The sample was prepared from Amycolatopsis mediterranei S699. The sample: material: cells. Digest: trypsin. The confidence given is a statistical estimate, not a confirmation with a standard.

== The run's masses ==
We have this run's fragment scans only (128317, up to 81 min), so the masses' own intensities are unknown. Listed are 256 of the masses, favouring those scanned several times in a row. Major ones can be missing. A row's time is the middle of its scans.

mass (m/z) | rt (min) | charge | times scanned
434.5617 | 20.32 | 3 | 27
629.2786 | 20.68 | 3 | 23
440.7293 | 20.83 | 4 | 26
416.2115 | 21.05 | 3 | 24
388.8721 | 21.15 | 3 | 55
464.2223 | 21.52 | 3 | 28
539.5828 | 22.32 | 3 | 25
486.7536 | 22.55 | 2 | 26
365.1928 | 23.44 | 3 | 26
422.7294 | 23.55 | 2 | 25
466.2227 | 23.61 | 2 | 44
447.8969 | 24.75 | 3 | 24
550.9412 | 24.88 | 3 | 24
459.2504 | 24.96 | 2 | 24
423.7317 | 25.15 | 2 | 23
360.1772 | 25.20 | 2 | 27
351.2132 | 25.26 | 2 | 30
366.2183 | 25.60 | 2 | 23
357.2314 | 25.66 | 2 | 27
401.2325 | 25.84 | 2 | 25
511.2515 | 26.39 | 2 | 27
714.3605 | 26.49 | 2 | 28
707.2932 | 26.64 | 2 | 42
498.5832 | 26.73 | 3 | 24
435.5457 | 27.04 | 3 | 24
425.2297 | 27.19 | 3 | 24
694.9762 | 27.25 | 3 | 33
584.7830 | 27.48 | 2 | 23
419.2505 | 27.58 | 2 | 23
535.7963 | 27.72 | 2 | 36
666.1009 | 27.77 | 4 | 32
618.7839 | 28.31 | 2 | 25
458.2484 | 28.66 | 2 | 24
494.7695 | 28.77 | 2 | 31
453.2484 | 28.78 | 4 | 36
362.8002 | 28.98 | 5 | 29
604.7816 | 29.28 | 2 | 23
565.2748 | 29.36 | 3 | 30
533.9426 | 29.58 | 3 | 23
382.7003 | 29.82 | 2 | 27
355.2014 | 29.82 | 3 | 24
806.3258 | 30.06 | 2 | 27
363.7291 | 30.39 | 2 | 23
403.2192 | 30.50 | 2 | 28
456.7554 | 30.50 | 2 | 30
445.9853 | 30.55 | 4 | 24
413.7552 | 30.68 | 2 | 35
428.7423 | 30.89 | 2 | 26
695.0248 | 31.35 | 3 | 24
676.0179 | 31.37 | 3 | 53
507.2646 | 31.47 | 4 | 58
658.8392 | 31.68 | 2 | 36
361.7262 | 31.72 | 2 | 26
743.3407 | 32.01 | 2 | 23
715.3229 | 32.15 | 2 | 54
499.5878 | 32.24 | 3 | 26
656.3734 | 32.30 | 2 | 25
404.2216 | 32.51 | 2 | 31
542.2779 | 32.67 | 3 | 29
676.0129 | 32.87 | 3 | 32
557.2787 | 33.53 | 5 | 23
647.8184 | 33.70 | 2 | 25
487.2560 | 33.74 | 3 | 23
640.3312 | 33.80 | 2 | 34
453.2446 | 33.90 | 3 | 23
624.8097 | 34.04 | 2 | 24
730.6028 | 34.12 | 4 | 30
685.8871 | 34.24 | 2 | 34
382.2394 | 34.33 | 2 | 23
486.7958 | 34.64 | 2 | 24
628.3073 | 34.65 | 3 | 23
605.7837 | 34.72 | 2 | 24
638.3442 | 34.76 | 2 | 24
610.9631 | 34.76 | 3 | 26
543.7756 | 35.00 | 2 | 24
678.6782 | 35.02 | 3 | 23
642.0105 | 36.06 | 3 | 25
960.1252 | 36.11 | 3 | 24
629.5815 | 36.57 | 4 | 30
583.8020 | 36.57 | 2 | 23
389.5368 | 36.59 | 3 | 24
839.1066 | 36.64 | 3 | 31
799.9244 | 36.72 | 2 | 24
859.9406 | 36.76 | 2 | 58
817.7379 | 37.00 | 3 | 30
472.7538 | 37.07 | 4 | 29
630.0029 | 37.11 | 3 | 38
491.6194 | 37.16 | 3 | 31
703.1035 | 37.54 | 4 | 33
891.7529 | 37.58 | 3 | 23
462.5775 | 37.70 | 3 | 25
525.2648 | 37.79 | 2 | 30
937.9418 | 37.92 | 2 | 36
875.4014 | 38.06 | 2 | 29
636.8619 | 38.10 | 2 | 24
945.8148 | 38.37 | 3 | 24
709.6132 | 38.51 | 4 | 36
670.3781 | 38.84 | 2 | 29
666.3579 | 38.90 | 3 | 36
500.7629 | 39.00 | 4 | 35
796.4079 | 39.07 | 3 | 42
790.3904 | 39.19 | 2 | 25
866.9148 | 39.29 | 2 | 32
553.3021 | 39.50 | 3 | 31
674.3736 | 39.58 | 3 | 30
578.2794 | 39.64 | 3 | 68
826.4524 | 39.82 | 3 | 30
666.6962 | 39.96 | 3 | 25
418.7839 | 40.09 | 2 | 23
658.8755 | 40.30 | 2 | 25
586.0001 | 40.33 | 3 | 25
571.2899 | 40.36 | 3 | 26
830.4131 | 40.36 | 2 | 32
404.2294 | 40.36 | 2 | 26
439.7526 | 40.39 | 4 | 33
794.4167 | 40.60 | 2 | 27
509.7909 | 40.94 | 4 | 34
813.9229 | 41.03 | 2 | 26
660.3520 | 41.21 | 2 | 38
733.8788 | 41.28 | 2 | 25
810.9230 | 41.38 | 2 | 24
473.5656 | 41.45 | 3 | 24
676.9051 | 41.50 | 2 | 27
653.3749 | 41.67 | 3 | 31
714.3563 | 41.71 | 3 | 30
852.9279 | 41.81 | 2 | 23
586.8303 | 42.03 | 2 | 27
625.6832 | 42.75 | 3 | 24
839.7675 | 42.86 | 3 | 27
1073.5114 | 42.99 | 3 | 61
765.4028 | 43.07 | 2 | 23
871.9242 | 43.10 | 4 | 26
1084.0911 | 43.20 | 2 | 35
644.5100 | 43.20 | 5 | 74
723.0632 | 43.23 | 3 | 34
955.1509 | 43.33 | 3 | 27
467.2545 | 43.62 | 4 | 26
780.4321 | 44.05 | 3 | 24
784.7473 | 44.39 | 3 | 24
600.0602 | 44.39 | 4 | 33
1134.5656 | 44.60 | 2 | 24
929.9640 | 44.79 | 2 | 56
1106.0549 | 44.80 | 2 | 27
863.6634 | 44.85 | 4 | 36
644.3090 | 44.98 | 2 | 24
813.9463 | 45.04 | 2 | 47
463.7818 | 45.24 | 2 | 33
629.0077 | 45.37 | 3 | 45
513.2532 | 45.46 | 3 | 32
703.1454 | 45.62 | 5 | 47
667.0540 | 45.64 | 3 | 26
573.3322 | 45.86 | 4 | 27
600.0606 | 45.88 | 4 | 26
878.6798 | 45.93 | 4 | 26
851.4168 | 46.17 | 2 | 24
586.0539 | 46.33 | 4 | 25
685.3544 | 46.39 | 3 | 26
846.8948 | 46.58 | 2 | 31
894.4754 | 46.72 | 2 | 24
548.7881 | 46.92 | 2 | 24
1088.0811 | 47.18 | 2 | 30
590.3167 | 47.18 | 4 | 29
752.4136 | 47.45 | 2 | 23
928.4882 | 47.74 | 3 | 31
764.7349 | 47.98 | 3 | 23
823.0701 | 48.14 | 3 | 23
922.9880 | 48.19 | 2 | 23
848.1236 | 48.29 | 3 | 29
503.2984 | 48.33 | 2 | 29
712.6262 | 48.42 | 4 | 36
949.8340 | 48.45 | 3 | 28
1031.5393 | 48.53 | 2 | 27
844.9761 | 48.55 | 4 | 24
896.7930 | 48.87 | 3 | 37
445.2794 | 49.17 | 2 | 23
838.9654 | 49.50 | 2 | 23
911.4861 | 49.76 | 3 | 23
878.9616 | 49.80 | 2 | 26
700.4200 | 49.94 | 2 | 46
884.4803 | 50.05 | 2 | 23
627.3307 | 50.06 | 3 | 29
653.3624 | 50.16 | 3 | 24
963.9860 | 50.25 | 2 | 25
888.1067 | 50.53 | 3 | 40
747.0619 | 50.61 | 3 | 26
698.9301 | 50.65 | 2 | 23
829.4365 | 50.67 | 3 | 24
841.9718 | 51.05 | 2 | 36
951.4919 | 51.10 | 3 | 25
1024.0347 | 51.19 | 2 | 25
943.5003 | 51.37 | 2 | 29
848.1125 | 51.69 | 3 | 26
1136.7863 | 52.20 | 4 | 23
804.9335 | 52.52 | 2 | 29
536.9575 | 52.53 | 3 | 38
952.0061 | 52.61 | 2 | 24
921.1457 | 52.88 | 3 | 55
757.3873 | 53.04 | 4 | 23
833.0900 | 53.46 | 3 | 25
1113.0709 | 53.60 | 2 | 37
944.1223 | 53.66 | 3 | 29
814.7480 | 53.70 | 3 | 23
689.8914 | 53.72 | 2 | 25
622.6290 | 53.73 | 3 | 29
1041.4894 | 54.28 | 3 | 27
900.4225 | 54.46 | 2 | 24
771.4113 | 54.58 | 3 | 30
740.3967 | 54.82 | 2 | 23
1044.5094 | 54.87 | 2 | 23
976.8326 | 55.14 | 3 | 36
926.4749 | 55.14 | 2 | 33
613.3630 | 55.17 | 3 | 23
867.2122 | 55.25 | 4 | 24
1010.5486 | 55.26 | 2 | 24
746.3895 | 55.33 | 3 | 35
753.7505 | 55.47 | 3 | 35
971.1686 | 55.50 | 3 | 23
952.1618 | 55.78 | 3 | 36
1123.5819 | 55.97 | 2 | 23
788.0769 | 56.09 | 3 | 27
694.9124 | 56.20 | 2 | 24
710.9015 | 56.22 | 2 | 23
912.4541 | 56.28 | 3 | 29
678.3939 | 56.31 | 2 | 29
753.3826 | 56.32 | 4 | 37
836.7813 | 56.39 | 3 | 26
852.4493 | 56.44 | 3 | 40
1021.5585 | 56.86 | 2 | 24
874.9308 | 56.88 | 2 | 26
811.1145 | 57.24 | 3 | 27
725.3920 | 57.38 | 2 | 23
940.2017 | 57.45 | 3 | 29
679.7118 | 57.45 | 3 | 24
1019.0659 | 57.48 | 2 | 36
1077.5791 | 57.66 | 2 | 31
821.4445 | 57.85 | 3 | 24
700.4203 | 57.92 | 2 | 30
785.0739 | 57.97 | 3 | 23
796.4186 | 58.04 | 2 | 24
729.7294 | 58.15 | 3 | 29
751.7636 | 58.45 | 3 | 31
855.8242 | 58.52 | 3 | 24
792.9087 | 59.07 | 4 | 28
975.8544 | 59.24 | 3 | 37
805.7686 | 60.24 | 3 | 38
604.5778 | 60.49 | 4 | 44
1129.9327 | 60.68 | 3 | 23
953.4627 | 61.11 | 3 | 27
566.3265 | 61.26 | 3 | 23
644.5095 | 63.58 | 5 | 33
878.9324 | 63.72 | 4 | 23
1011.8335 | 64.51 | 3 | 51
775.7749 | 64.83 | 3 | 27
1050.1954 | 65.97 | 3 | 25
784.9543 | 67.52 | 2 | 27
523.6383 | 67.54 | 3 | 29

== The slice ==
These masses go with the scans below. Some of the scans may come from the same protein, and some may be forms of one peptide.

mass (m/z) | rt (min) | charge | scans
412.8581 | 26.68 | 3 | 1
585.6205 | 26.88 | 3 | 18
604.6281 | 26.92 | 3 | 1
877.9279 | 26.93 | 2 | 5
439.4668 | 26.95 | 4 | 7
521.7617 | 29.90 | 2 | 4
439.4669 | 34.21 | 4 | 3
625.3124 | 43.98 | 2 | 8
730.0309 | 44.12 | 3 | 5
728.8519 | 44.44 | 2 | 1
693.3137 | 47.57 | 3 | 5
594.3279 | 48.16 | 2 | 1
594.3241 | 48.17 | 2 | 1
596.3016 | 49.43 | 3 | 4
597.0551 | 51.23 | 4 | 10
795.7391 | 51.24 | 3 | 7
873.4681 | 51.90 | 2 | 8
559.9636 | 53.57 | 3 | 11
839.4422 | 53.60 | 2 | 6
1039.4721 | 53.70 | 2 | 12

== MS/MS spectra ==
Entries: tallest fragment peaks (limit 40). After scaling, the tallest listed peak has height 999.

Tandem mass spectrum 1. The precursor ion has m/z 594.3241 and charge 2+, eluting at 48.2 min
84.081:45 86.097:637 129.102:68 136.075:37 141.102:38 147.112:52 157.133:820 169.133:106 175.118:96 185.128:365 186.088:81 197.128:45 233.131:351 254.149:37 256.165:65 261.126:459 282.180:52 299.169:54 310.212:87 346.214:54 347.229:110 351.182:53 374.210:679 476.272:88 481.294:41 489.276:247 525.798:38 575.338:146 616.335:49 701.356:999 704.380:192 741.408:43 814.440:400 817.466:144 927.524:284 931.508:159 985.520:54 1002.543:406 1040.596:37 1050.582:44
Fragment matches: 175.118 is y1 +R; 489.276 is y5; 701.356 is y7 +PD; 351.182 is y7^2; 814.440 is y8 +L; 927.524 is y9 +L; 261.126 is b2 +M[Oxidation]L; 374.210 is b3 +L; 197.128 is b2-64; 310.212 is b3-64; 233.131 is a2; 346.214 is a3; 86.097 is imm(L/I)
Leading candidate: M[Oxidation]LLLPDAATAR
How sure: 0.99

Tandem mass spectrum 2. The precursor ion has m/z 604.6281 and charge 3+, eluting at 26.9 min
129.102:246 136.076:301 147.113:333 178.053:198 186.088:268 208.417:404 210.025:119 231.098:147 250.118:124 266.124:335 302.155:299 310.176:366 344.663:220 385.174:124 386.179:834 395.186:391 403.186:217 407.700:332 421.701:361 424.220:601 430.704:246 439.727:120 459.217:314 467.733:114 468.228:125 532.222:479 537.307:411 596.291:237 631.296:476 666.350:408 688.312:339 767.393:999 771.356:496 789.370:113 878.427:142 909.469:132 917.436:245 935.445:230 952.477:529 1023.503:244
Fragment matches: 147.113 is y1 +K; 310.176 is y2 +Y; 424.220 is y3 +N; 537.307 is y4 +I; 666.350 is y5 +E; 767.393 is y6 +T; 952.477 is y8 +GQ; 1023.503 is y9 +A; 266.124 is b2 +[Carbamidomethyl]-AH; 403.186 is b3 +H; 532.222 is b4 +E; 631.296 is b5 +V; 688.312 is b6 +G; 344.663 is b6^2; 789.370 is b7 +T; 395.186 is b7^2; 430.704 is b8^2 +A; 917.436 is b9 +G; 459.217 is b9^2; 129.102 is y1-18; 878.427 is y7-17; 935.445 is y8-17; 467.733 is y8-18^2; 468.228 is y8-17^2; 385.174 is b3-18; 771.356 is b7-18; 386.179 is b7-18^2; 421.701 is b8-18^2; 186.088 is internal GQ; 231.098 is internal TE; 136.076 is imm(Y)
Leading candidate: [Carbamidomethyl]-AHHEVGTAGQTEINYK
How sure: 0.50
Next best: AH[Carbamidomethyl]HEVGTAGQTEINYK (prob. 0.20)
The doubt is over which residue is modified.

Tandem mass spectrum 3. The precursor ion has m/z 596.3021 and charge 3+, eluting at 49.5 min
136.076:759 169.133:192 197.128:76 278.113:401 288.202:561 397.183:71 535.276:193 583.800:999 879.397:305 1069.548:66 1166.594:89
Fragment matches: 288.202 is y2 +LR; 1069.548 is y9; 535.276 is y9^2; 1166.594 is y10 +P; 583.800 is y10^2; 278.113 is b3 +GGY; 169.133 is internal PV-28; 197.128 is internal PV; 136.076 is imm(Y)
Leading candidate: GGYFPVPPVDHFADLR
How sure: 0.90

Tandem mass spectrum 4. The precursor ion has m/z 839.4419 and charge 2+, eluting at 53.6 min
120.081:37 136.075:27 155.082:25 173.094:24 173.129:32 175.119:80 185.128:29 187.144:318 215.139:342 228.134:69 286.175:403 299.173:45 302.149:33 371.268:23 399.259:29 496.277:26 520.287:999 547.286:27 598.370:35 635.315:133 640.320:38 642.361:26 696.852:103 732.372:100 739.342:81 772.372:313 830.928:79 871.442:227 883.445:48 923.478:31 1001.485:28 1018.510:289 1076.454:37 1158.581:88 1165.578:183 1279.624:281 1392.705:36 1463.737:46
Fragment matches: 175.119 is y1 +R; 520.287 is y4 +PFT; 635.315 is y5 +D; 772.372 is y6 +H; 871.442 is y7 +V; 1018.510 is y8 +F; 1165.578 is y9 +F; 1279.624 is y10 +N; 640.320 is y10^2; 1392.705 is y11 +L; 696.852 is y11^2; 1463.737 is y12 +A; 732.372 is y12^2; 215.139 is b2 +TL; 286.175 is b3 +A; 399.259 is b4 +L; 1001.485 is y8-17; 496.277 is b5-17; 642.361 is b6-18; 187.144 is a2; 830.928 is precursor-17^2; 185.128 is internal LA; 228.134 is internal LN; 299.173 is internal ALN; 120.081 is imm(F)
Leading candidate: TLALNFFVHDPFTR
How sure: 0.99

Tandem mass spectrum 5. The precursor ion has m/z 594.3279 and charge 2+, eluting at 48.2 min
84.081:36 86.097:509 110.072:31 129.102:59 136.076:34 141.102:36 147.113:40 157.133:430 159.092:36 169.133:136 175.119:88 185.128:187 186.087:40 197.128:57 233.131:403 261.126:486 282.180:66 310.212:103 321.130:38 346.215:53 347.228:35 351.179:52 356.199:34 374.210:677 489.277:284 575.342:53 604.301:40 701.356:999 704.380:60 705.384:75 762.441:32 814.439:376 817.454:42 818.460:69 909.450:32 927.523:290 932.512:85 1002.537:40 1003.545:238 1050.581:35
Same precursor as scan 1 and at about the same time. The peaks in common include scan 1's b2, b3, y1, y5, y7, y7^2, y8 and y9.
Fragment matches: 175.119 is y1 +R; 489.277 is y5; 604.301 is y6 +D; 701.356 is y7 +P; 351.179 is y7^2; 814.439 is y8 +L; 927.523 is y9 +L; 261.126 is b2 +M[Oxidation]L; 374.210 is b3 +L; 197.128 is b2-64; 310.212 is b3-64; 356.199 is b3-18; 233.131 is a2; 346.215 is a3; 86.097 is imm(L/I)
Leading candidate: M[Oxidation]LLLPDAATAR
How sure: 0.99

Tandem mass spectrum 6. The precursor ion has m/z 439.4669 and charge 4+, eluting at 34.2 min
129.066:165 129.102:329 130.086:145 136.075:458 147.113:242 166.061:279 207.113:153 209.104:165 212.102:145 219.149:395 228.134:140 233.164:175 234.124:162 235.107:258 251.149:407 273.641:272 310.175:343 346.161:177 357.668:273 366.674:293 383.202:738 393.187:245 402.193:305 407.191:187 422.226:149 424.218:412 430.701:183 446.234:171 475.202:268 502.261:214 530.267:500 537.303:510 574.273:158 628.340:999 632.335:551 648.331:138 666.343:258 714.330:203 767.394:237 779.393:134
Fragment matches: 147.113 is y1 +K; 310.175 is y2 +Y; 424.218 is y3 +N; 537.303 is y4 +I; 666.343 is y5 +E; 767.394 is y6 +T; 209.104 is b2 +AH; 346.161 is b3 +H; 475.202 is b4 +E; 574.273 is b5 +V; 366.674 is b7^2 +GT; 402.193 is b8^2 +A; 430.701 is b9^2 +G; 129.102 is y1-18; 130.086 is y1-17; 407.191 is y3-17; 648.331 is y5-18; 714.330 is b7-18; 357.668 is b7-18^2; 393.187 is b8-18^2; 129.066 is internal AG; 228.134 is internal IN; 136.075 is imm(Y)
Leading candidate: AHHEVGTAGQTEINYK
How sure: 0.99

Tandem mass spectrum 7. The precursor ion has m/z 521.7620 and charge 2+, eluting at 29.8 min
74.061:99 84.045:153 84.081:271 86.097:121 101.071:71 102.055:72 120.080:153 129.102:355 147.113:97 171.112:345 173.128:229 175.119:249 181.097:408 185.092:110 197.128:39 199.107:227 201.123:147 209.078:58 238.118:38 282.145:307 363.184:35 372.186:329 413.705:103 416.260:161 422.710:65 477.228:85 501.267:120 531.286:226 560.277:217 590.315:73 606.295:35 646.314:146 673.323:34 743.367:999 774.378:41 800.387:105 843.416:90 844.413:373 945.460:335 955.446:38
Fragment matches: 175.119 is y1 +R; 416.260 is y3 +IQ; 531.286 is y4 +D; 646.314 is y5 +D; 743.367 is y6 +P; 372.186 is y6^2; 844.413 is y7 +T; 422.710 is y7^2; 945.460 is y8 +T; 199.107 is b2 +PT; 363.184 is y6-18^2; 413.705 is y7-18^2; 181.097 is b2-18; 282.145 is b3-18; 171.112 is a2; 74.061 is imm(T); 84.045 is imm(Q-17); 86.097 is imm(L/I); 101.071 is imm(Q)
Leading candidate: PTTPDDIQR
How sure: 0.99

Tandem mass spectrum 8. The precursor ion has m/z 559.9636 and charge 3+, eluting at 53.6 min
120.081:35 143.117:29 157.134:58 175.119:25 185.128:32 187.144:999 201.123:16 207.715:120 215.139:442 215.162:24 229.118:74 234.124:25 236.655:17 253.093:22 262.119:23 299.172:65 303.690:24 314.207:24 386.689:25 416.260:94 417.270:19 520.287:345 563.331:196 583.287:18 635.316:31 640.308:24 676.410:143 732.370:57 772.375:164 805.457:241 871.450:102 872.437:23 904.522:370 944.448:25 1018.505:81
The same neutral mass as scan 4, in a different charge state and at about the same time. The peaks in common include that scan's y1, y4, y5, y6, y7, y8, y10^2 and y12^2.
Fragment matches: 175.119 is y1 +R; 520.287 is y4 +PFT; 635.316 is y5 +D; 772.375 is y6 +H; 386.689 is y6^2; 871.450 is y7 +V; 1018.505 is y8 +F; 583.287 is y9^2 +F; 640.308 is y10^2 +N; 732.370 is y12^2 +AL; 215.139 is b2 +TL; 187.144 is a2; 157.134 is internal LA-28; 185.128 is internal LA; 234.124 is internal NF-28; 253.093 is internal HD; 262.119 is internal NF; 299.172 is internal ALN; 120.081 is imm(F)
Leading candidate: TLALNFFVHDPFTR
How sure: 0.99
Probable co-eluting peptide: TLVELFGLAR (2+), giving 314.207 is b3; 416.260 is y4; 563.331 is y5; 676.410 is y6; 805.457 is y7; 904.522 is y8

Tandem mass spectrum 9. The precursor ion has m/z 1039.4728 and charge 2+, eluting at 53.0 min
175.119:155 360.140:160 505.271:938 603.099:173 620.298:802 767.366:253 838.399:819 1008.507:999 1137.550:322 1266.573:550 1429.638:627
Fragment matches: 175.119 is y1 +R; 505.271 is y5; 620.298 is y6 +D; 767.366 is y7 +F; 838.399 is y8 +A; 1008.507 is y10 +GL; 1137.550 is y11 +E; 360.140 is internal TEE
Leading candidate: AFTEEAYEEGLAFDGSSVR
How sure: 0.99

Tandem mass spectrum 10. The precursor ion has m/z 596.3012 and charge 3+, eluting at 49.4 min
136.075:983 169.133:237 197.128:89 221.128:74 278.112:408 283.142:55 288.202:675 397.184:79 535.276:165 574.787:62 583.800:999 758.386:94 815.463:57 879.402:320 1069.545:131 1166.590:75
Same precursor as scan 3 and at about the same time. Recurring here: scan 3's b3, y2, y9, y9^2, y10 and y10^2.
Fragment matches: 288.202 is y2 +LR; 758.386 is y6; 1069.545 is y9 +PVD; 535.276 is y9^2; 1166.590 is y10 +P; 583.800 is y10^2; 278.112 is b3 +GGY; 169.133 is internal PV-28; 197.128 is internal PV; 136.075 is imm(Y)
Leading candidate: GGYFPVPPVDHFADLR
How sure: 0.90

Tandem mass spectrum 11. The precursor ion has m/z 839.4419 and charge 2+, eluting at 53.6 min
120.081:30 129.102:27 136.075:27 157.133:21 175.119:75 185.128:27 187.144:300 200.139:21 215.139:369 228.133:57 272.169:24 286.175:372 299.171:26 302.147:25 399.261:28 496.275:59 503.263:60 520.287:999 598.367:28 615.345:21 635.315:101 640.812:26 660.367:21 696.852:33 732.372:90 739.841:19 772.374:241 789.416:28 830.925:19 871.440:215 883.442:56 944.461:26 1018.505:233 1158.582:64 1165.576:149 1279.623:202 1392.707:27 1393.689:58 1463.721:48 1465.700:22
The same precursor as scan 4 and at about the same time. Shared peaks include that scan's y7, y8, y9, y10, y11, y11^2, y12 and y12^2.
Fragment matches: 175.119 is y1 +R; 520.287 is y4 +PFT; 635.315 is y5 +D; 772.374 is y6 +H; 871.440 is y7 +V; 1018.505 is y8 +F; 1165.576 is y9 +F; 1279.623 is y10 +N; 1392.707 is y11 +L; 696.852 is y11^2; 1463.721 is y12 +A; 732.372 is y12^2; 215.139 is b2 +TL; 286.175 is b3 +A; 399.261 is b4 +L; 660.367 is b6 +NF; 1158.582 is b10; 503.263 is y4-17; 496.275 is b5-17; 789.416 is b7-18; 187.144 is a2; 830.925 is precursor-17^2; 157.133 is internal LA-28; 185.128 is internal LA; 200.139 is internal LN-28; 228.133 is internal LN; 299.171 is internal ALN; 120.081 is imm(F)
Leading candidate: TLALNFFVHDPFTR
How sure: 0.99

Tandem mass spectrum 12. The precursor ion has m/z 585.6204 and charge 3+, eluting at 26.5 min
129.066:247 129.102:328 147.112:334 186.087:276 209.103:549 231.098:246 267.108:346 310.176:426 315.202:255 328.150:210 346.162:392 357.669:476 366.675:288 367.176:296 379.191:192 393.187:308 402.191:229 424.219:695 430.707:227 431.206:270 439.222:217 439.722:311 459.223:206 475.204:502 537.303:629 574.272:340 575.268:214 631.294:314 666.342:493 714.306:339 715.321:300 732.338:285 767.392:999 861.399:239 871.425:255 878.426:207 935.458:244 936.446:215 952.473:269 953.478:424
The same neutral mass as scan 6, in a different charge state, but 8 min earlier. Shared peaks include that scan's b8^2, b9^2, y1, y2, y3, y4, y5 and y6.
Fragment matches: 147.112 is y1 +K; 310.176 is y2 +Y; 424.219 is y3 +N; 537.303 is y4 +I; 666.342 is y5 +E; 767.392 is y6 +T; 952.473 is y8 +GQ; 209.103 is b2 +AH; 346.162 is b3 +H; 475.204 is b4 +E; 574.272 is b5 +V; 631.294 is b6 +G; 732.338 is b7 +T; 366.675 is b7^2; 402.191 is b8^2 +A; 430.707 is b9^2 +G; 129.102 is y1-18; 878.426 is y7-17; 439.222 is y7-18^2; 328.150 is b3-18; 357.669 is b7-18^2; 393.187 is b8-18^2; 129.066 is internal AG; 186.087 is internal GQ; 231.098 is internal TE; 267.108 is internal HE
Leading candidate: AHHEVGTAGQTEINYK
How sure: 0.99

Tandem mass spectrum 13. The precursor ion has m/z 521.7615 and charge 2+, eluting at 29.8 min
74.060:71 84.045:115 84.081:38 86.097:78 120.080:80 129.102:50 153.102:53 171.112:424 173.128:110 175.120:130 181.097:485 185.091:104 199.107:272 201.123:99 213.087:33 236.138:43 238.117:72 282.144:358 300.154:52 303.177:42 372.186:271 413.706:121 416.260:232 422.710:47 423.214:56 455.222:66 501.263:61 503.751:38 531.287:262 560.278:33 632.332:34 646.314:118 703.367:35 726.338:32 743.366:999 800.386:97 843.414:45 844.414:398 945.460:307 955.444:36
The same precursor as scan 7 and at about the same time. The peaks in common include that scan's y3, y4, y5, y6, y6^2, y7, y7^2 and y8.
Fragment matches: 175.120 is y1 +R; 303.177 is y2 +Q; 416.260 is y3 +I; 531.287 is y4 +D; 646.314 is y5 +D; 743.366 is y6 +P; 372.186 is y6^2; 844.414 is y7 +T; 422.710 is y7^2; 945.460 is y8 +T; 199.107 is b2 +PT; 300.154 is b3 +T; 726.338 is y6-17; 413.706 is y7-18^2; 181.097 is b2-18; 282.144 is b3-18; 171.112 is a2; 185.091 is internal PD-28; 213.087 is internal PD; 74.060 is imm(T); 84.045 is imm(Q-17); 86.097 is imm(L/I)
Leading candidate: PTTPDDIQR
How sure: 0.99

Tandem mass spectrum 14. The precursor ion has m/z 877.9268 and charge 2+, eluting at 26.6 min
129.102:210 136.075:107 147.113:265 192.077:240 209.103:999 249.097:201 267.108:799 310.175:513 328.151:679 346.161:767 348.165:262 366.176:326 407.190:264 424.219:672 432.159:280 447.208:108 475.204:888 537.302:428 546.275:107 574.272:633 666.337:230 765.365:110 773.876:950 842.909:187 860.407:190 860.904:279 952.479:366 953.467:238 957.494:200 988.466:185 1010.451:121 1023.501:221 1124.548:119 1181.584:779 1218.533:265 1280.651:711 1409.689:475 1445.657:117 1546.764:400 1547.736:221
Same neutral mass as scan 12, in a different charge state and at about the same time. The peaks in common include that scan's b4, b5, y1, y2, y3, y4, y5 and y8.
Fragment matches: 147.113 is y1 +K; 310.175 is y2 +Y; 424.219 is y3 +N; 537.302 is y4 +I; 666.337 is y5 +E; 952.479 is y8 +GQT; 1023.501 is y9 +A; 1124.548 is y10 +T; 1181.584 is y11 +G; 1280.651 is y12 +V; 1409.689 is y13 +E; 1546.764 is y14 +H; 773.876 is y14^2; 209.103 is b2 +AH; 346.161 is b3 +H; 475.204 is b4 +E; 574.272 is b5 +V; 860.407 is b9; 988.466 is b10 +Q; 1218.533 is b12 +TE; 1445.657 is b14 +IN; 129.102 is y1-18; 407.190 is y3-17; 765.365 is y14-17^2; 328.151 is b3-18; 447.208 is a4; 546.275 is a5; 249.097 is internal HE-18; 267.108 is internal HE; 348.165 is internal HEV-18; 366.176 is internal HEV; 136.075 is imm(Y)
Leading candidate: AHHEVGTAGQTEINYK
How sure: 0.99

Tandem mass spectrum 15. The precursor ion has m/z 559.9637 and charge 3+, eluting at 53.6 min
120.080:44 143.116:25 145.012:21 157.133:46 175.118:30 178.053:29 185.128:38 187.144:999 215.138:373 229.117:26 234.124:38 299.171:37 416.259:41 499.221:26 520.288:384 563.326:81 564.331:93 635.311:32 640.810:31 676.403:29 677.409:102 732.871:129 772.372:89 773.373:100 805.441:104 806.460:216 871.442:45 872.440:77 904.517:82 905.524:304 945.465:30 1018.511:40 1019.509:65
The same neutral mass as scan 4, at another charge and at about the same time. The peaks in common include that scan's b2, y1, y4, y5, y6, y7 and y8.
Fragment matches: 175.118 is y1 +R; 520.288 is y4 +PFT; 635.311 is y5 +D; 772.372 is y6 +H; 871.442 is y7 +V; 1018.511 is y8 +F; 215.138 is b2 +TL; 187.144 is a2; 157.133 is internal LA-28; 185.128 is internal LA; 299.171 is internal ALN; 120.080 is imm(F)
Leading candidate: TLALNFFVHDPFTR
How sure: 0.99

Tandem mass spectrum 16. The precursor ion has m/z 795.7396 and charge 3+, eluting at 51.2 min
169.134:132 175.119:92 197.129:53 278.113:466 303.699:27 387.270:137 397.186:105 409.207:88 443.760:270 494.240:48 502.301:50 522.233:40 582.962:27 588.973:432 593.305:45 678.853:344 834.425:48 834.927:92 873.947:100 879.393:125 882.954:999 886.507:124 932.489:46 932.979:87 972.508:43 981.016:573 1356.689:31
Against scan 3, the neutral mass is about 598.31 Da heavier. The peaks in common include scan 3's b3. Moved by the same mass, divided by the ion's charge: that scan's y2 to 886.507 (y7 here), y9^2 to 834.425 (y14^2 here), y10^2 to 882.954 (y15^2 here).
Fragment matches: 175.119 is y1 +R; 387.270 is y3 +IV; 502.301 is y4 +D; 886.507 is y7 +LRD; 443.760 is y7^2; 1356.689 is y11; 678.853 is y11^2; 834.425 is y14^2 +PVD; 882.954 is y15^2 +P; 932.489 is y16^2 +V; 981.016 is y17^2 +P; 278.113 is b3 +GGY; 522.233 is b5 +FP; 873.947 is y15-18^2; 972.508 is y17-17^2; 494.240 is a5; 169.134 is internal PV-28; 197.129 is internal PV; 409.207 is internal PPVD; 834.927 is y14^2+i
Leading candidate: GGYFPVPPVDHFADLRDDIVR
How sure: 0.99

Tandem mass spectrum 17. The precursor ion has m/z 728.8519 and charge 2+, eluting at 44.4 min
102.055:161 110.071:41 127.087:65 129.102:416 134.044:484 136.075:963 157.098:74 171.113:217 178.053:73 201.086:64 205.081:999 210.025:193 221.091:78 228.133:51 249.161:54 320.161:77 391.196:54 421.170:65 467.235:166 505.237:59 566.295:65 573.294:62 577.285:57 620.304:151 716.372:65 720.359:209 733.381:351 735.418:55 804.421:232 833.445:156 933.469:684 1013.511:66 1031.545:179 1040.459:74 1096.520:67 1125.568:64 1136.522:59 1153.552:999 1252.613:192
Fragment matches: 134.044 is y1 +D; 205.081 is y2 +A; 620.304 is b5; 733.381 is b6 +I; 804.421 is b7 +A; 933.469 is b8 +E; 467.235 is b8^2; 1096.520 is b9 +Y; 1153.552 is b10 +G; 577.285 is b10^2; 1252.613 is b11 +V; 716.372 is b6-17; 1136.522 is b10-17; 129.102 is internal GV-28; 157.098 is internal GV; 171.113 is internal VA; 201.086 is internal AE; 221.091 is internal YG; 228.133 is internal GVA; 320.161 is internal YGV; 391.196 is internal YGVA; 421.170 is internal EQY; 102.055 is imm(E); 136.075 is imm(Y)
Leading candidate: KAEQYIAEYGVAD
How sure: 0.99

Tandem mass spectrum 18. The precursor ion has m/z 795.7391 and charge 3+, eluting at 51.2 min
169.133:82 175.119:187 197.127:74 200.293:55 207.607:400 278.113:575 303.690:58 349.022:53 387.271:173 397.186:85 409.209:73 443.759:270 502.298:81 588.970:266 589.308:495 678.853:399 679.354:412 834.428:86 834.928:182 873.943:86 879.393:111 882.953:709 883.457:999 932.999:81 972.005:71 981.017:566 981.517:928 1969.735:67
The same precursor as scan 16 and at about the same time. Recurring here: scan 16's y1, y3, y4, y7^2, y11^2, y14^2, y15^2 and y17^2.
Fragment matches: 175.119 is y1 +R; 387.271 is y3 +IV; 502.298 is y4 +D; 443.759 is y7^2 +LRD; 678.853 is y11^2; 834.428 is y14^2 +PVD; 882.953 is y15^2 +P; 981.017 is y17^2 +PV; 278.113 is b3 +GGY; 873.943 is y15-18^2; 972.005 is y17-18^2; 169.133 is internal PV-28; 197.127 is internal PV; 409.209 is internal PPVD; 679.354 is y11^2+i; 883.457 is y15^2+i; 981.517 is y17^2+i
Leading candidate: GGYFPVPPVDHFADLRDDIVR
How sure: 0.90

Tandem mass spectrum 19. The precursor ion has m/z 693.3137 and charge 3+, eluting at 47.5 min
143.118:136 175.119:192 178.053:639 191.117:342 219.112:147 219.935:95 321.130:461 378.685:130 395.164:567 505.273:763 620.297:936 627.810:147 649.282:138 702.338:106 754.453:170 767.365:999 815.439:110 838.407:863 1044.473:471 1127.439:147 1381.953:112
Same neutral mass as scan 9, at another charge, but 5 min earlier. The peaks in common include scan 9's y1, y5, y6, y7 and y8.
Fragment matches: 175.119 is y1 +R; 505.273 is y5; 620.297 is y6 +D; 767.365 is y7 +F; 838.407 is y8 +A; 219.112 is b2 +AF; 649.282 is b6; 1127.439 is b10; 191.117 is a2
Leading candidate: AFTEEAYEEGLAFDGSSVR
How sure: 0.90

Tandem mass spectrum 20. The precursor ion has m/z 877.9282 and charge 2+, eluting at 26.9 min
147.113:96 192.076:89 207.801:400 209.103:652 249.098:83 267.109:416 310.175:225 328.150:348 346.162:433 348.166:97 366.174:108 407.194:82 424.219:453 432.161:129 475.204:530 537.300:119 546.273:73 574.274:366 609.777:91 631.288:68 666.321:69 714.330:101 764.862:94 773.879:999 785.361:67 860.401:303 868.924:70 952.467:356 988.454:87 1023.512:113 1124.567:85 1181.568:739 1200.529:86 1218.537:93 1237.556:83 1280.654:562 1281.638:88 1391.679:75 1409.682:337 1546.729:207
The same neutral mass as scan 12, in a different charge state and at about the same time. Shared peaks include that scan's b4, b5, b6, y1, y2, y3, y4 and y8.
Fragment matches: 147.113 is y1 +K; 310.175 is y2 +Y; 424.219 is y3 +N; 537.300 is y4 +I; 952.467 is y8; 1023.512 is y9 +A; 1124.567 is y10 +T; 1181.568 is y11 +G; 1280.654 is y12 +V; 1409.682 is y13 +E; 1546.729 is y14 +H; 773.879 is y14^2; 209.103 is b2 +AH; 346.162 is b3 +H; 475.204 is b4 +E; 574.274 is b5 +V; 631.288 is b6 +G; 860.401 is b9 +TAG; 988.454 is b10 +Q; 1218.537 is b12 +TE; 609.777 is b12^2; 666.321 is b13^2 +I; 407.194 is y3-17; 1391.679 is y13-18; 764.862 is y14-18^2; 328.150 is b3-18; 714.330 is b7-18; 785.361 is b8-18; 1200.529 is b12-18; 868.924 is precursor-18^2; 249.098 is internal HE-18; 267.109 is internal HE; 348.166 is internal HEV-18; 366.174 is internal HEV
Leading candidate: AHHEVGTAGQTEINYK
How sure: 0.99

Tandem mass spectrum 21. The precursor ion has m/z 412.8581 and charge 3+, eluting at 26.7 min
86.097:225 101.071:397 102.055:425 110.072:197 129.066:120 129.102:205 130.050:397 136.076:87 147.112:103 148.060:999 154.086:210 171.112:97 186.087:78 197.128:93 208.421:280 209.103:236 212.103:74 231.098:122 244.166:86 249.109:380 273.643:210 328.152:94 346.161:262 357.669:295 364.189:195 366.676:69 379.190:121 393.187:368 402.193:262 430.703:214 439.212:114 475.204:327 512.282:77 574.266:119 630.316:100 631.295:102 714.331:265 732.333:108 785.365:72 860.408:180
Relative to scan 6, this peptide measures about 518.29 Da lighter. The peaks in common include that scan's b2, b3, b4, b5, b7^2, b8^2 and b9^2. Moved by the same mass: scan 6's y5 to 148.060 (y1 here), y6 to 249.109 (y2 here).
Fragment matches: 148.060 is y1 +E; 249.109 is y2 +T; 209.103 is b2 +AH; 346.161 is b3 +H; 475.204 is b4 +E; 574.266 is b5 +V; 631.295 is b6 +G; 732.333 is b7 +T; 366.676 is b7^2; 402.193 is b8^2 +A; 860.408 is b9 +G; 430.703 is b9^2; 130.050 is y1-18; 231.098 is y2-18; 328.152 is b3-18; 714.331 is b7-18; 357.669 is b7-18^2; 785.365 is b8-18; 393.187 is b8-18^2; 129.066 is internal AG; 186.087 is internal GQ; 101.071 is imm(Q); 102.055 is imm(E); 110.072 is imm(H)
Leading candidate: AHHEVGTAGQTE
How sure: 0.99

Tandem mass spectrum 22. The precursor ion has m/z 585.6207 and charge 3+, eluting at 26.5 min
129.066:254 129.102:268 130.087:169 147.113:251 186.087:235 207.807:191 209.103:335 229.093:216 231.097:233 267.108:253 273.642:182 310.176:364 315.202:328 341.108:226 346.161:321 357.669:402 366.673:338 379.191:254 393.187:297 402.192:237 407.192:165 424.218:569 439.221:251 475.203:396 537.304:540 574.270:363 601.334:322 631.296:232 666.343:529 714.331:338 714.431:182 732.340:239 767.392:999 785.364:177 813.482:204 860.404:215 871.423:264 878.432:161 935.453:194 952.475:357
Same precursor as scan 12 and at about the same time. Shared peaks include that scan's b8^2, y1, y2, y3, y4, y5, y6 and y8.
Fragment matches: 147.113 is y1 +K; 310.176 is y2 +Y; 424.218 is y3 +N; 537.304 is y4 +I; 666.343 is y5 +E; 767.392 is y6 +T; 952.475 is y8 +GQ; 209.103 is b2 +AH; 346.161 is b3 +H; 475.203 is b4 +E; 574.270 is b5 +V; 631.296 is b6 +G; 732.340 is b7 +T; 366.673 is b7^2; 402.192 is b8^2 +A; 860.404 is b9 +G; 129.102 is y1-18; 130.087 is y1-17; 407.192 is y3-17; 439.221 is y7-18^2; 935.453 is y8-17; 714.331 is b7-18; 357.669 is b7-18^2; 785.364 is b8-18; 393.187 is b8-18^2; 129.066 is internal AG; 186.087 is internal GQ; 231.097 is internal TE; 267.108 is internal HE
Leading candidate: AHHEVGTAGQTEINYK
How sure: 0.99

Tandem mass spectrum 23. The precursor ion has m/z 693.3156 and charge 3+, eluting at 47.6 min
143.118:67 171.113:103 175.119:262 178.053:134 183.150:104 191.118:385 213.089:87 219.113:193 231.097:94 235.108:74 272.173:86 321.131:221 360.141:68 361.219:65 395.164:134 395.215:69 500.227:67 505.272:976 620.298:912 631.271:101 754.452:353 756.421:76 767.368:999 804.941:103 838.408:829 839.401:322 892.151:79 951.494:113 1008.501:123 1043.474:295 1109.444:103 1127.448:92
The same precursor as scan 19 and at about the same time. The peaks in common include that scan's b2, b10, y1, y5, y6, y7 and y8.
Fragment matches: 175.119 is y1 +R; 361.219 is y3 +SV; 505.272 is y5 +GS; 620.298 is y6 +D; 767.368 is y7 +F; 838.408 is y8 +A; 951.494 is y9 +L; 1008.501 is y10 +G; 219.113 is b2 +AF; 1127.448 is b10; 631.271 is b6-18; 1109.444 is b10-18; 191.118 is a2; 143.118 is internal GL-28; 171.113 is internal GL; 213.089 is internal TE-18; 231.097 is internal TE; 235.108 is internal AY; 360.141 is internal TEE
Leading candidate: AFTEEAYEEGLAFDGSSVR
How sure: 0.99

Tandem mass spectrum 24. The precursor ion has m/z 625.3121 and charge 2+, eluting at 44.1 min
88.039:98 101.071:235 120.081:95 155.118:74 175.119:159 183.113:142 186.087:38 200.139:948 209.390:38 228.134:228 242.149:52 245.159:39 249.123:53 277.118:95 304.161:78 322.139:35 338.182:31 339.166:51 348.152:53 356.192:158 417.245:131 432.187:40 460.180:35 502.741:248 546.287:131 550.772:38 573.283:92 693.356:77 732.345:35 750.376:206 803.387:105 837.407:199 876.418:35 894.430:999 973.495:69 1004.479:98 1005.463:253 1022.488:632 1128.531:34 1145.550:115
Fragment matches: 175.119 is y1 +R; 304.161 is y2 +E; 417.245 is y3 +I; 546.287 is y4 +E; 693.356 is y5 +F; 750.376 is y6 +G; 837.407 is y7 +S; 894.430 is y8 +G; 1022.488 is y9 +Q; 228.134 is b2 +NL; 356.192 is b3 +Q; 876.418 is y8-18; 1004.479 is y9-18; 1005.463 is y9-17; 502.741 is y9-18^2; 338.182 is b3-18; 339.166 is b3-17; 200.139 is a2; 186.087 is internal QG; 242.149 is internal LQ; 249.123 is internal FE-28; 277.118 is internal FE; 101.071 is imm(Q); 120.081 is imm(F)
Leading candidate: NLQGSGFEIER
How sure: 0.99

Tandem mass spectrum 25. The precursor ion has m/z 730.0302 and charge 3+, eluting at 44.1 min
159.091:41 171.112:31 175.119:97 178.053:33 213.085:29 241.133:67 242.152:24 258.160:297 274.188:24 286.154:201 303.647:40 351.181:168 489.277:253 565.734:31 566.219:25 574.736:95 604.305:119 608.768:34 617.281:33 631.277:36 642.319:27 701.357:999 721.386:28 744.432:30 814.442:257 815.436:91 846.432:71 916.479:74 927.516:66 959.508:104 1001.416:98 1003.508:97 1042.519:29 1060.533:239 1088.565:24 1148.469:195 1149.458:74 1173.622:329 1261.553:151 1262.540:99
Against scan 5, the neutral mass is about 1000.43 Da heavier. The peaks in common include that scan's y1, y5, y6, y7, y7^2, y8 and y9. Moved by the same mass: that scan's b2 to 1261.553 (b11 here).
Fragment matches: 175.119 is y1 +R; 489.277 is y5; 604.305 is y6 +D; 701.357 is y7 +P; 351.181 is y7^2; 814.442 is y8 +L; 927.516 is y9 +L; 1148.469 is b10; 574.736 is b10^2; 1261.553 is b11 +L; 631.277 is b11^2; 565.734 is b10-18^2; 566.219 is b10-17^2; 213.085 is internal PD
Leading candidate: GFQSIHESDM[Oxidation]LLLPDAATAR
How sure: 0.90

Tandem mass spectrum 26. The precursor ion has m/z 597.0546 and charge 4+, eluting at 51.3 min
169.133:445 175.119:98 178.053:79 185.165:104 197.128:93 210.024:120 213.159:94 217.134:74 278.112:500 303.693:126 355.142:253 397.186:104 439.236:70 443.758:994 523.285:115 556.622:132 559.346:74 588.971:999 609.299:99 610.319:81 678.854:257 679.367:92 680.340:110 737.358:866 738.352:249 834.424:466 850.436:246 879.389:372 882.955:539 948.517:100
Same neutral mass as scan 18, in a different charge state and at about the same time. The peaks in common include that scan's b3, y1, y7^2, y11^2, y14^2 and y15^2.
Fragment matches: 175.119 is y1 +R; 443.758 is y7^2; 610.319 is y10^2 +FAD; 678.854 is y11^2 +H; 834.424 is y14^2 +PVD; 556.622 is y14^3; 882.955 is y15^2 +P; 588.971 is y15^3; 278.112 is b3 +GGY; 169.133 is internal PV-28; 197.128 is internal PV
Leading candidate: GGYFPVPPVDHFADLRDDIVR
How sure: 0.90
Probable co-eluting peptide: VLVAQGGTVLLGAADTFR (3+), giving 213.159 is b2; 609.299 is y5; 680.340 is y6; 737.358 is y7; 850.436 is y8

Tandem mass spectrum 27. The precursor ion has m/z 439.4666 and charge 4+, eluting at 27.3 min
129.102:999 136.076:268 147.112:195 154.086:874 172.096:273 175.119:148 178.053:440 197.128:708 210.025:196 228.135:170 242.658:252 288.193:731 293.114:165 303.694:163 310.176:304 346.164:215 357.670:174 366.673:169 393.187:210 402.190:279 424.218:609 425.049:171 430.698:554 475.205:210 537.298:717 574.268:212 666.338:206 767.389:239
Same precursor as scan 6, but 7 min earlier. Recurring here: scan 6's b8^2, b9^2, y1, y2, y3, y4, y5 and y6.
Fragment matches: 147.112 is y1 +K; 310.176 is y2 +Y; 424.218 is y3 +N; 537.298 is y4 +I; 666.338 is y5 +E; 767.389 is y6 +T; 346.164 is b3 +AHH; 475.205 is b4 +E; 574.268 is b5 +V; 366.673 is b7^2 +GT; 402.190 is b8^2 +A; 430.698 is b9^2 +G; 129.102 is y1-18; 357.670 is b7-18^2; 393.187 is b8-18^2; 228.135 is internal IN; 136.076 is imm(Y)
Leading candidate: AHHEVGTAGQTEINYK
How sure: 0.99

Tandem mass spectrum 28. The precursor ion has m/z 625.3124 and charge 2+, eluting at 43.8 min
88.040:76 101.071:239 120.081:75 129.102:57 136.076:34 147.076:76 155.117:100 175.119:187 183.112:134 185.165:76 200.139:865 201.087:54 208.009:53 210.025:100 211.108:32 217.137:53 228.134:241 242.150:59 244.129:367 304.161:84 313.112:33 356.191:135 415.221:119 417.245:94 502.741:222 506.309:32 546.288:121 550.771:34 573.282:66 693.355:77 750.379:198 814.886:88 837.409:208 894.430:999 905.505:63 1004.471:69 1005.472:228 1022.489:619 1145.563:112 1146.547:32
Same precursor as scan 24 and at about the same time. The peaks in common include scan 24's y2, y3, y4, y5, y6, y7, y8 and y9.
Fragment matches: 175.119 is y1 +R; 304.161 is y2 +E; 417.245 is y3 +I; 546.288 is y4 +E; 693.355 is y5 +F; 750.379 is y6 +G; 837.409 is y7 +S; 894.430 is y8 +G; 1022.489 is y9 +Q; 228.134 is b2 +NL; 356.191 is b3 +Q; 1004.471 is y9-18; 502.741 is y9-18^2; 211.108 is b2-17; 200.139 is a2; 242.150 is internal LQ; 101.071 is imm(Q); 120.081 is imm(F)
Leading candidate: NLQGSGFEIER
How sure: 0.99

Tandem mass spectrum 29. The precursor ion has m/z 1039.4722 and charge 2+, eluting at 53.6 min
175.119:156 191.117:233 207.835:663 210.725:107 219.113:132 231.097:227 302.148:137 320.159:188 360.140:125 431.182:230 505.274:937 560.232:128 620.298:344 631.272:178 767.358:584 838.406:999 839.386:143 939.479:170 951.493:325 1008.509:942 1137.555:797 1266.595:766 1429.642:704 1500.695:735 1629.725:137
The same precursor as scan 9. The peaks in common include scan 9's y1, y5, y6, y7, y8, y10 and y11.
Fragment matches: 175.119 is y1 +R; 505.274 is y5; 620.298 is y6 +D; 767.358 is y7 +F; 838.406 is y8 +A; 951.493 is y9 +L; 1008.509 is y10 +G; 1137.555 is y11 +E; 1266.595 is y12 +E; 1429.642 is y13 +Y; 1500.695 is y14 +A; 1629.725 is y15 +E; 219.113 is b2 +AF; 320.159 is b3 +T; 302.148 is b3-18; 560.232 is b5-18; 631.272 is b6-18; 191.117 is a2; 231.097 is internal TE; 360.140 is internal TEE
Leading candidate: AFTEEAYEEGLAFDGSSVR
How sure: 0.99

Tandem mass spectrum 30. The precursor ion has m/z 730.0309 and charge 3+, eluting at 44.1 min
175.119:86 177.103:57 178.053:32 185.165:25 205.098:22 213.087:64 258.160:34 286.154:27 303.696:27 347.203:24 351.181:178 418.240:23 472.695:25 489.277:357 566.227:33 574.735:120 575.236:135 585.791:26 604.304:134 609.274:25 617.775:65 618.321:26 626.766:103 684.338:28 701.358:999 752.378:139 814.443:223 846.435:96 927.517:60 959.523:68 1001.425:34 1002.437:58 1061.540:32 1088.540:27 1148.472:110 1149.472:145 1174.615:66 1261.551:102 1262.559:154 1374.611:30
Same precursor as scan 25 and at about the same time. Shared peaks include that scan's b11, y1, y5, y6, y7, y7^2, y8 and y9.
Fragment matches: 175.119 is y1 +R; 347.203 is y3 +TA; 418.240 is y4 +A; 489.277 is y5 +A; 604.304 is y6 +D; 701.358 is y7 +P; 351.181 is y7^2; 814.443 is y8 +L; 927.517 is y9 +L; 205.098 is b2 +GF; 1001.425 is b9; 1148.472 is b10 +M[Oxidation]; 574.735 is b10^2; 1261.551 is b11 +L; 684.338 is y7-17; 566.227 is b10-17^2; 177.103 is a2; 213.087 is internal PD; 575.236 is b10^2+i; 1149.472 is b10+i; 1262.559 is b11+i
Leading candidate: GFQSIHESDM[Oxidation]LLLPDAATAR
How sure: 0.99

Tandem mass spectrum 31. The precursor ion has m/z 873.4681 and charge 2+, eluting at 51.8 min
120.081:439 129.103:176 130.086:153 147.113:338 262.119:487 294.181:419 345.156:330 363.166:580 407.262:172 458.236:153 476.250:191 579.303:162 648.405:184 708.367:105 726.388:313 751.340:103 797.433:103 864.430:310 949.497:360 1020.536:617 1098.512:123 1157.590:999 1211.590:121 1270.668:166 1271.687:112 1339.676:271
Fragment matches: 147.113 is y1 +K; 294.181 is y2 +F; 407.262 is y3 +L; 648.405 is y5 +LQ; 949.497 is y8 +ADD; 1020.536 is y9 +A; 1157.590 is y10 +H; 579.303 is y10^2; 1270.668 is y11 +L; 262.119 is b2 +FN; 363.166 is b3 +T; 476.250 is b4 +L; 726.388 is b6 +LH; 797.433 is b7 +A; 1098.512 is b10 +ADD; 1211.590 is b11 +L; 1339.676 is b12 +Q; 129.103 is y1-18; 130.086 is y1-17; 345.156 is b3-18; 458.236 is b4-18; 120.081 is imm(F)
Leading candidate: FNTLLHAADDLQLFK
How sure: 0.99

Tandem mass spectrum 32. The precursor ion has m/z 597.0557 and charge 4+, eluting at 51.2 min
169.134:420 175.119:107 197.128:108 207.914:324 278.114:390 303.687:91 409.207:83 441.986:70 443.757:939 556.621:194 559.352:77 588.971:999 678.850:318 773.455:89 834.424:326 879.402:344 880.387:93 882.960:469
Same neutral mass as scan 18, in a different charge state and at about the same time. The peaks in common include that scan's b3, y1, y7^2, y11^2, y14^2 and y15^2.
Fragment matches: 175.119 is y1 +R; 443.757 is y7^2; 678.850 is y11^2; 834.424 is y14^2 +PVD; 556.621 is y14^3; 882.960 is y15^2 +P; 588.971 is y15^3; 278.114 is b3 +GGY; 169.134 is internal PV-28; 197.128 is internal PV; 409.207 is internal PPVD
Leading candidate: GGYFPVPPVDHFADLRDDIVR
How sure: 0.90

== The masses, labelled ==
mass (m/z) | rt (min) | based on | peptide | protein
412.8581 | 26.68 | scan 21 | AHHEVGTAGQTE | Glutamine synthetase (A0A9R0NSC7)
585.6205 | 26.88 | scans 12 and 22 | AHHEVGTAGQTEINYK | Glutamine synthetase (A0A9R0NSC7)
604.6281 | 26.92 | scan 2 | [Carbamidomethyl]-AHHEVGTAGQTEINYK (uncertain) | Glutamine synthetase (A0A9R0NSC7), if the peptide is right
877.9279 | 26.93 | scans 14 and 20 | AHHEVGTAGQTEINYK | Glutamine synthetase (A0A9R0NSC7)
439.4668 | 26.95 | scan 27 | AHHEVGTAGQTEINYK | Glutamine synthetase (A0A9R0NSC7)
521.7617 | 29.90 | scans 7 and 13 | PTTPDDIQR | Glutamine synthetase (A0A9R0NSC7)
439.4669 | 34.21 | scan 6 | AHHEVGTAGQTEINYK | Glutamine synthetase (A0A9R0NSC7)
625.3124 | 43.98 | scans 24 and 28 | NLQGSGFEIER | Glutamine synthetase (A0A9R0NSC7)
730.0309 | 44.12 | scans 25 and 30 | GFQSIHESDM[Oxidation]LLLPDAATAR | Glutamine synthetase (A0A9R0NSC7)
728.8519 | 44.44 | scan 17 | KAEQYIAEYGVAD | Glutamine synthetase (A0A9R0NSC7)
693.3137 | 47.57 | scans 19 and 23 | AFTEEAYEEGLAFDGSSVR | Glutamine synthetase (A0A9R0NSC7)
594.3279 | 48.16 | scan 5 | M[Oxidation]LLLPDAATAR | Glutamine synthetase (A0A9R0NSC7)
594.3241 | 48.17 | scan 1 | M[Oxidation]LLLPDAATAR | Glutamine synthetase (A0A9R0NSC7)
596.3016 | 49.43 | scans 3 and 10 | GGYFPVPPVDHFADLR | Glutamine synthetase (A0A9R0NSC7)
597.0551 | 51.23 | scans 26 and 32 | GGYFPVPPVDHFADLRDDIVR | Glutamine synthetase (A0A9R0NSC7)
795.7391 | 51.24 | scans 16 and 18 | GGYFPVPPVDHFADLRDDIVR | Glutamine synthetase (A0A9R0NSC7)
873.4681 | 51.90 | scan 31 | FNTLLHAADDLQLFK | Glutamine synthetase (A0A9R0NSC7)
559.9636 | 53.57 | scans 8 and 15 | TLALNFFVHDPFTR | Glutamine synthetase (A0A9R0NSC7)
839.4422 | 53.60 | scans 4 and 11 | TLALNFFVHDPFTR | Glutamine synthetase (A0A9R0NSC7)
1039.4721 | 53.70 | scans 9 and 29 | AFTEEAYEEGLAFDGSSVR | Glutamine synthetase (A0A9R0NSC7)

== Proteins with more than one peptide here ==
- Scans 1, 3, 4, 5, 6, 7, 8, 9, 10, 11, 12, 13, 14, 15, 16, 17, 18, 19, 20, 21, 22, 23, 24, 25, 26, 27, 28, 29, 30, 31 and 32: 12 peptides of Glutamine synthetase (RAM_06235, A0A9R0NSC7). These scans cover residues 2-10, 40-78, 87-100, 113-125 and 180-242 of its 474 residues. Scan 2 may belong here too.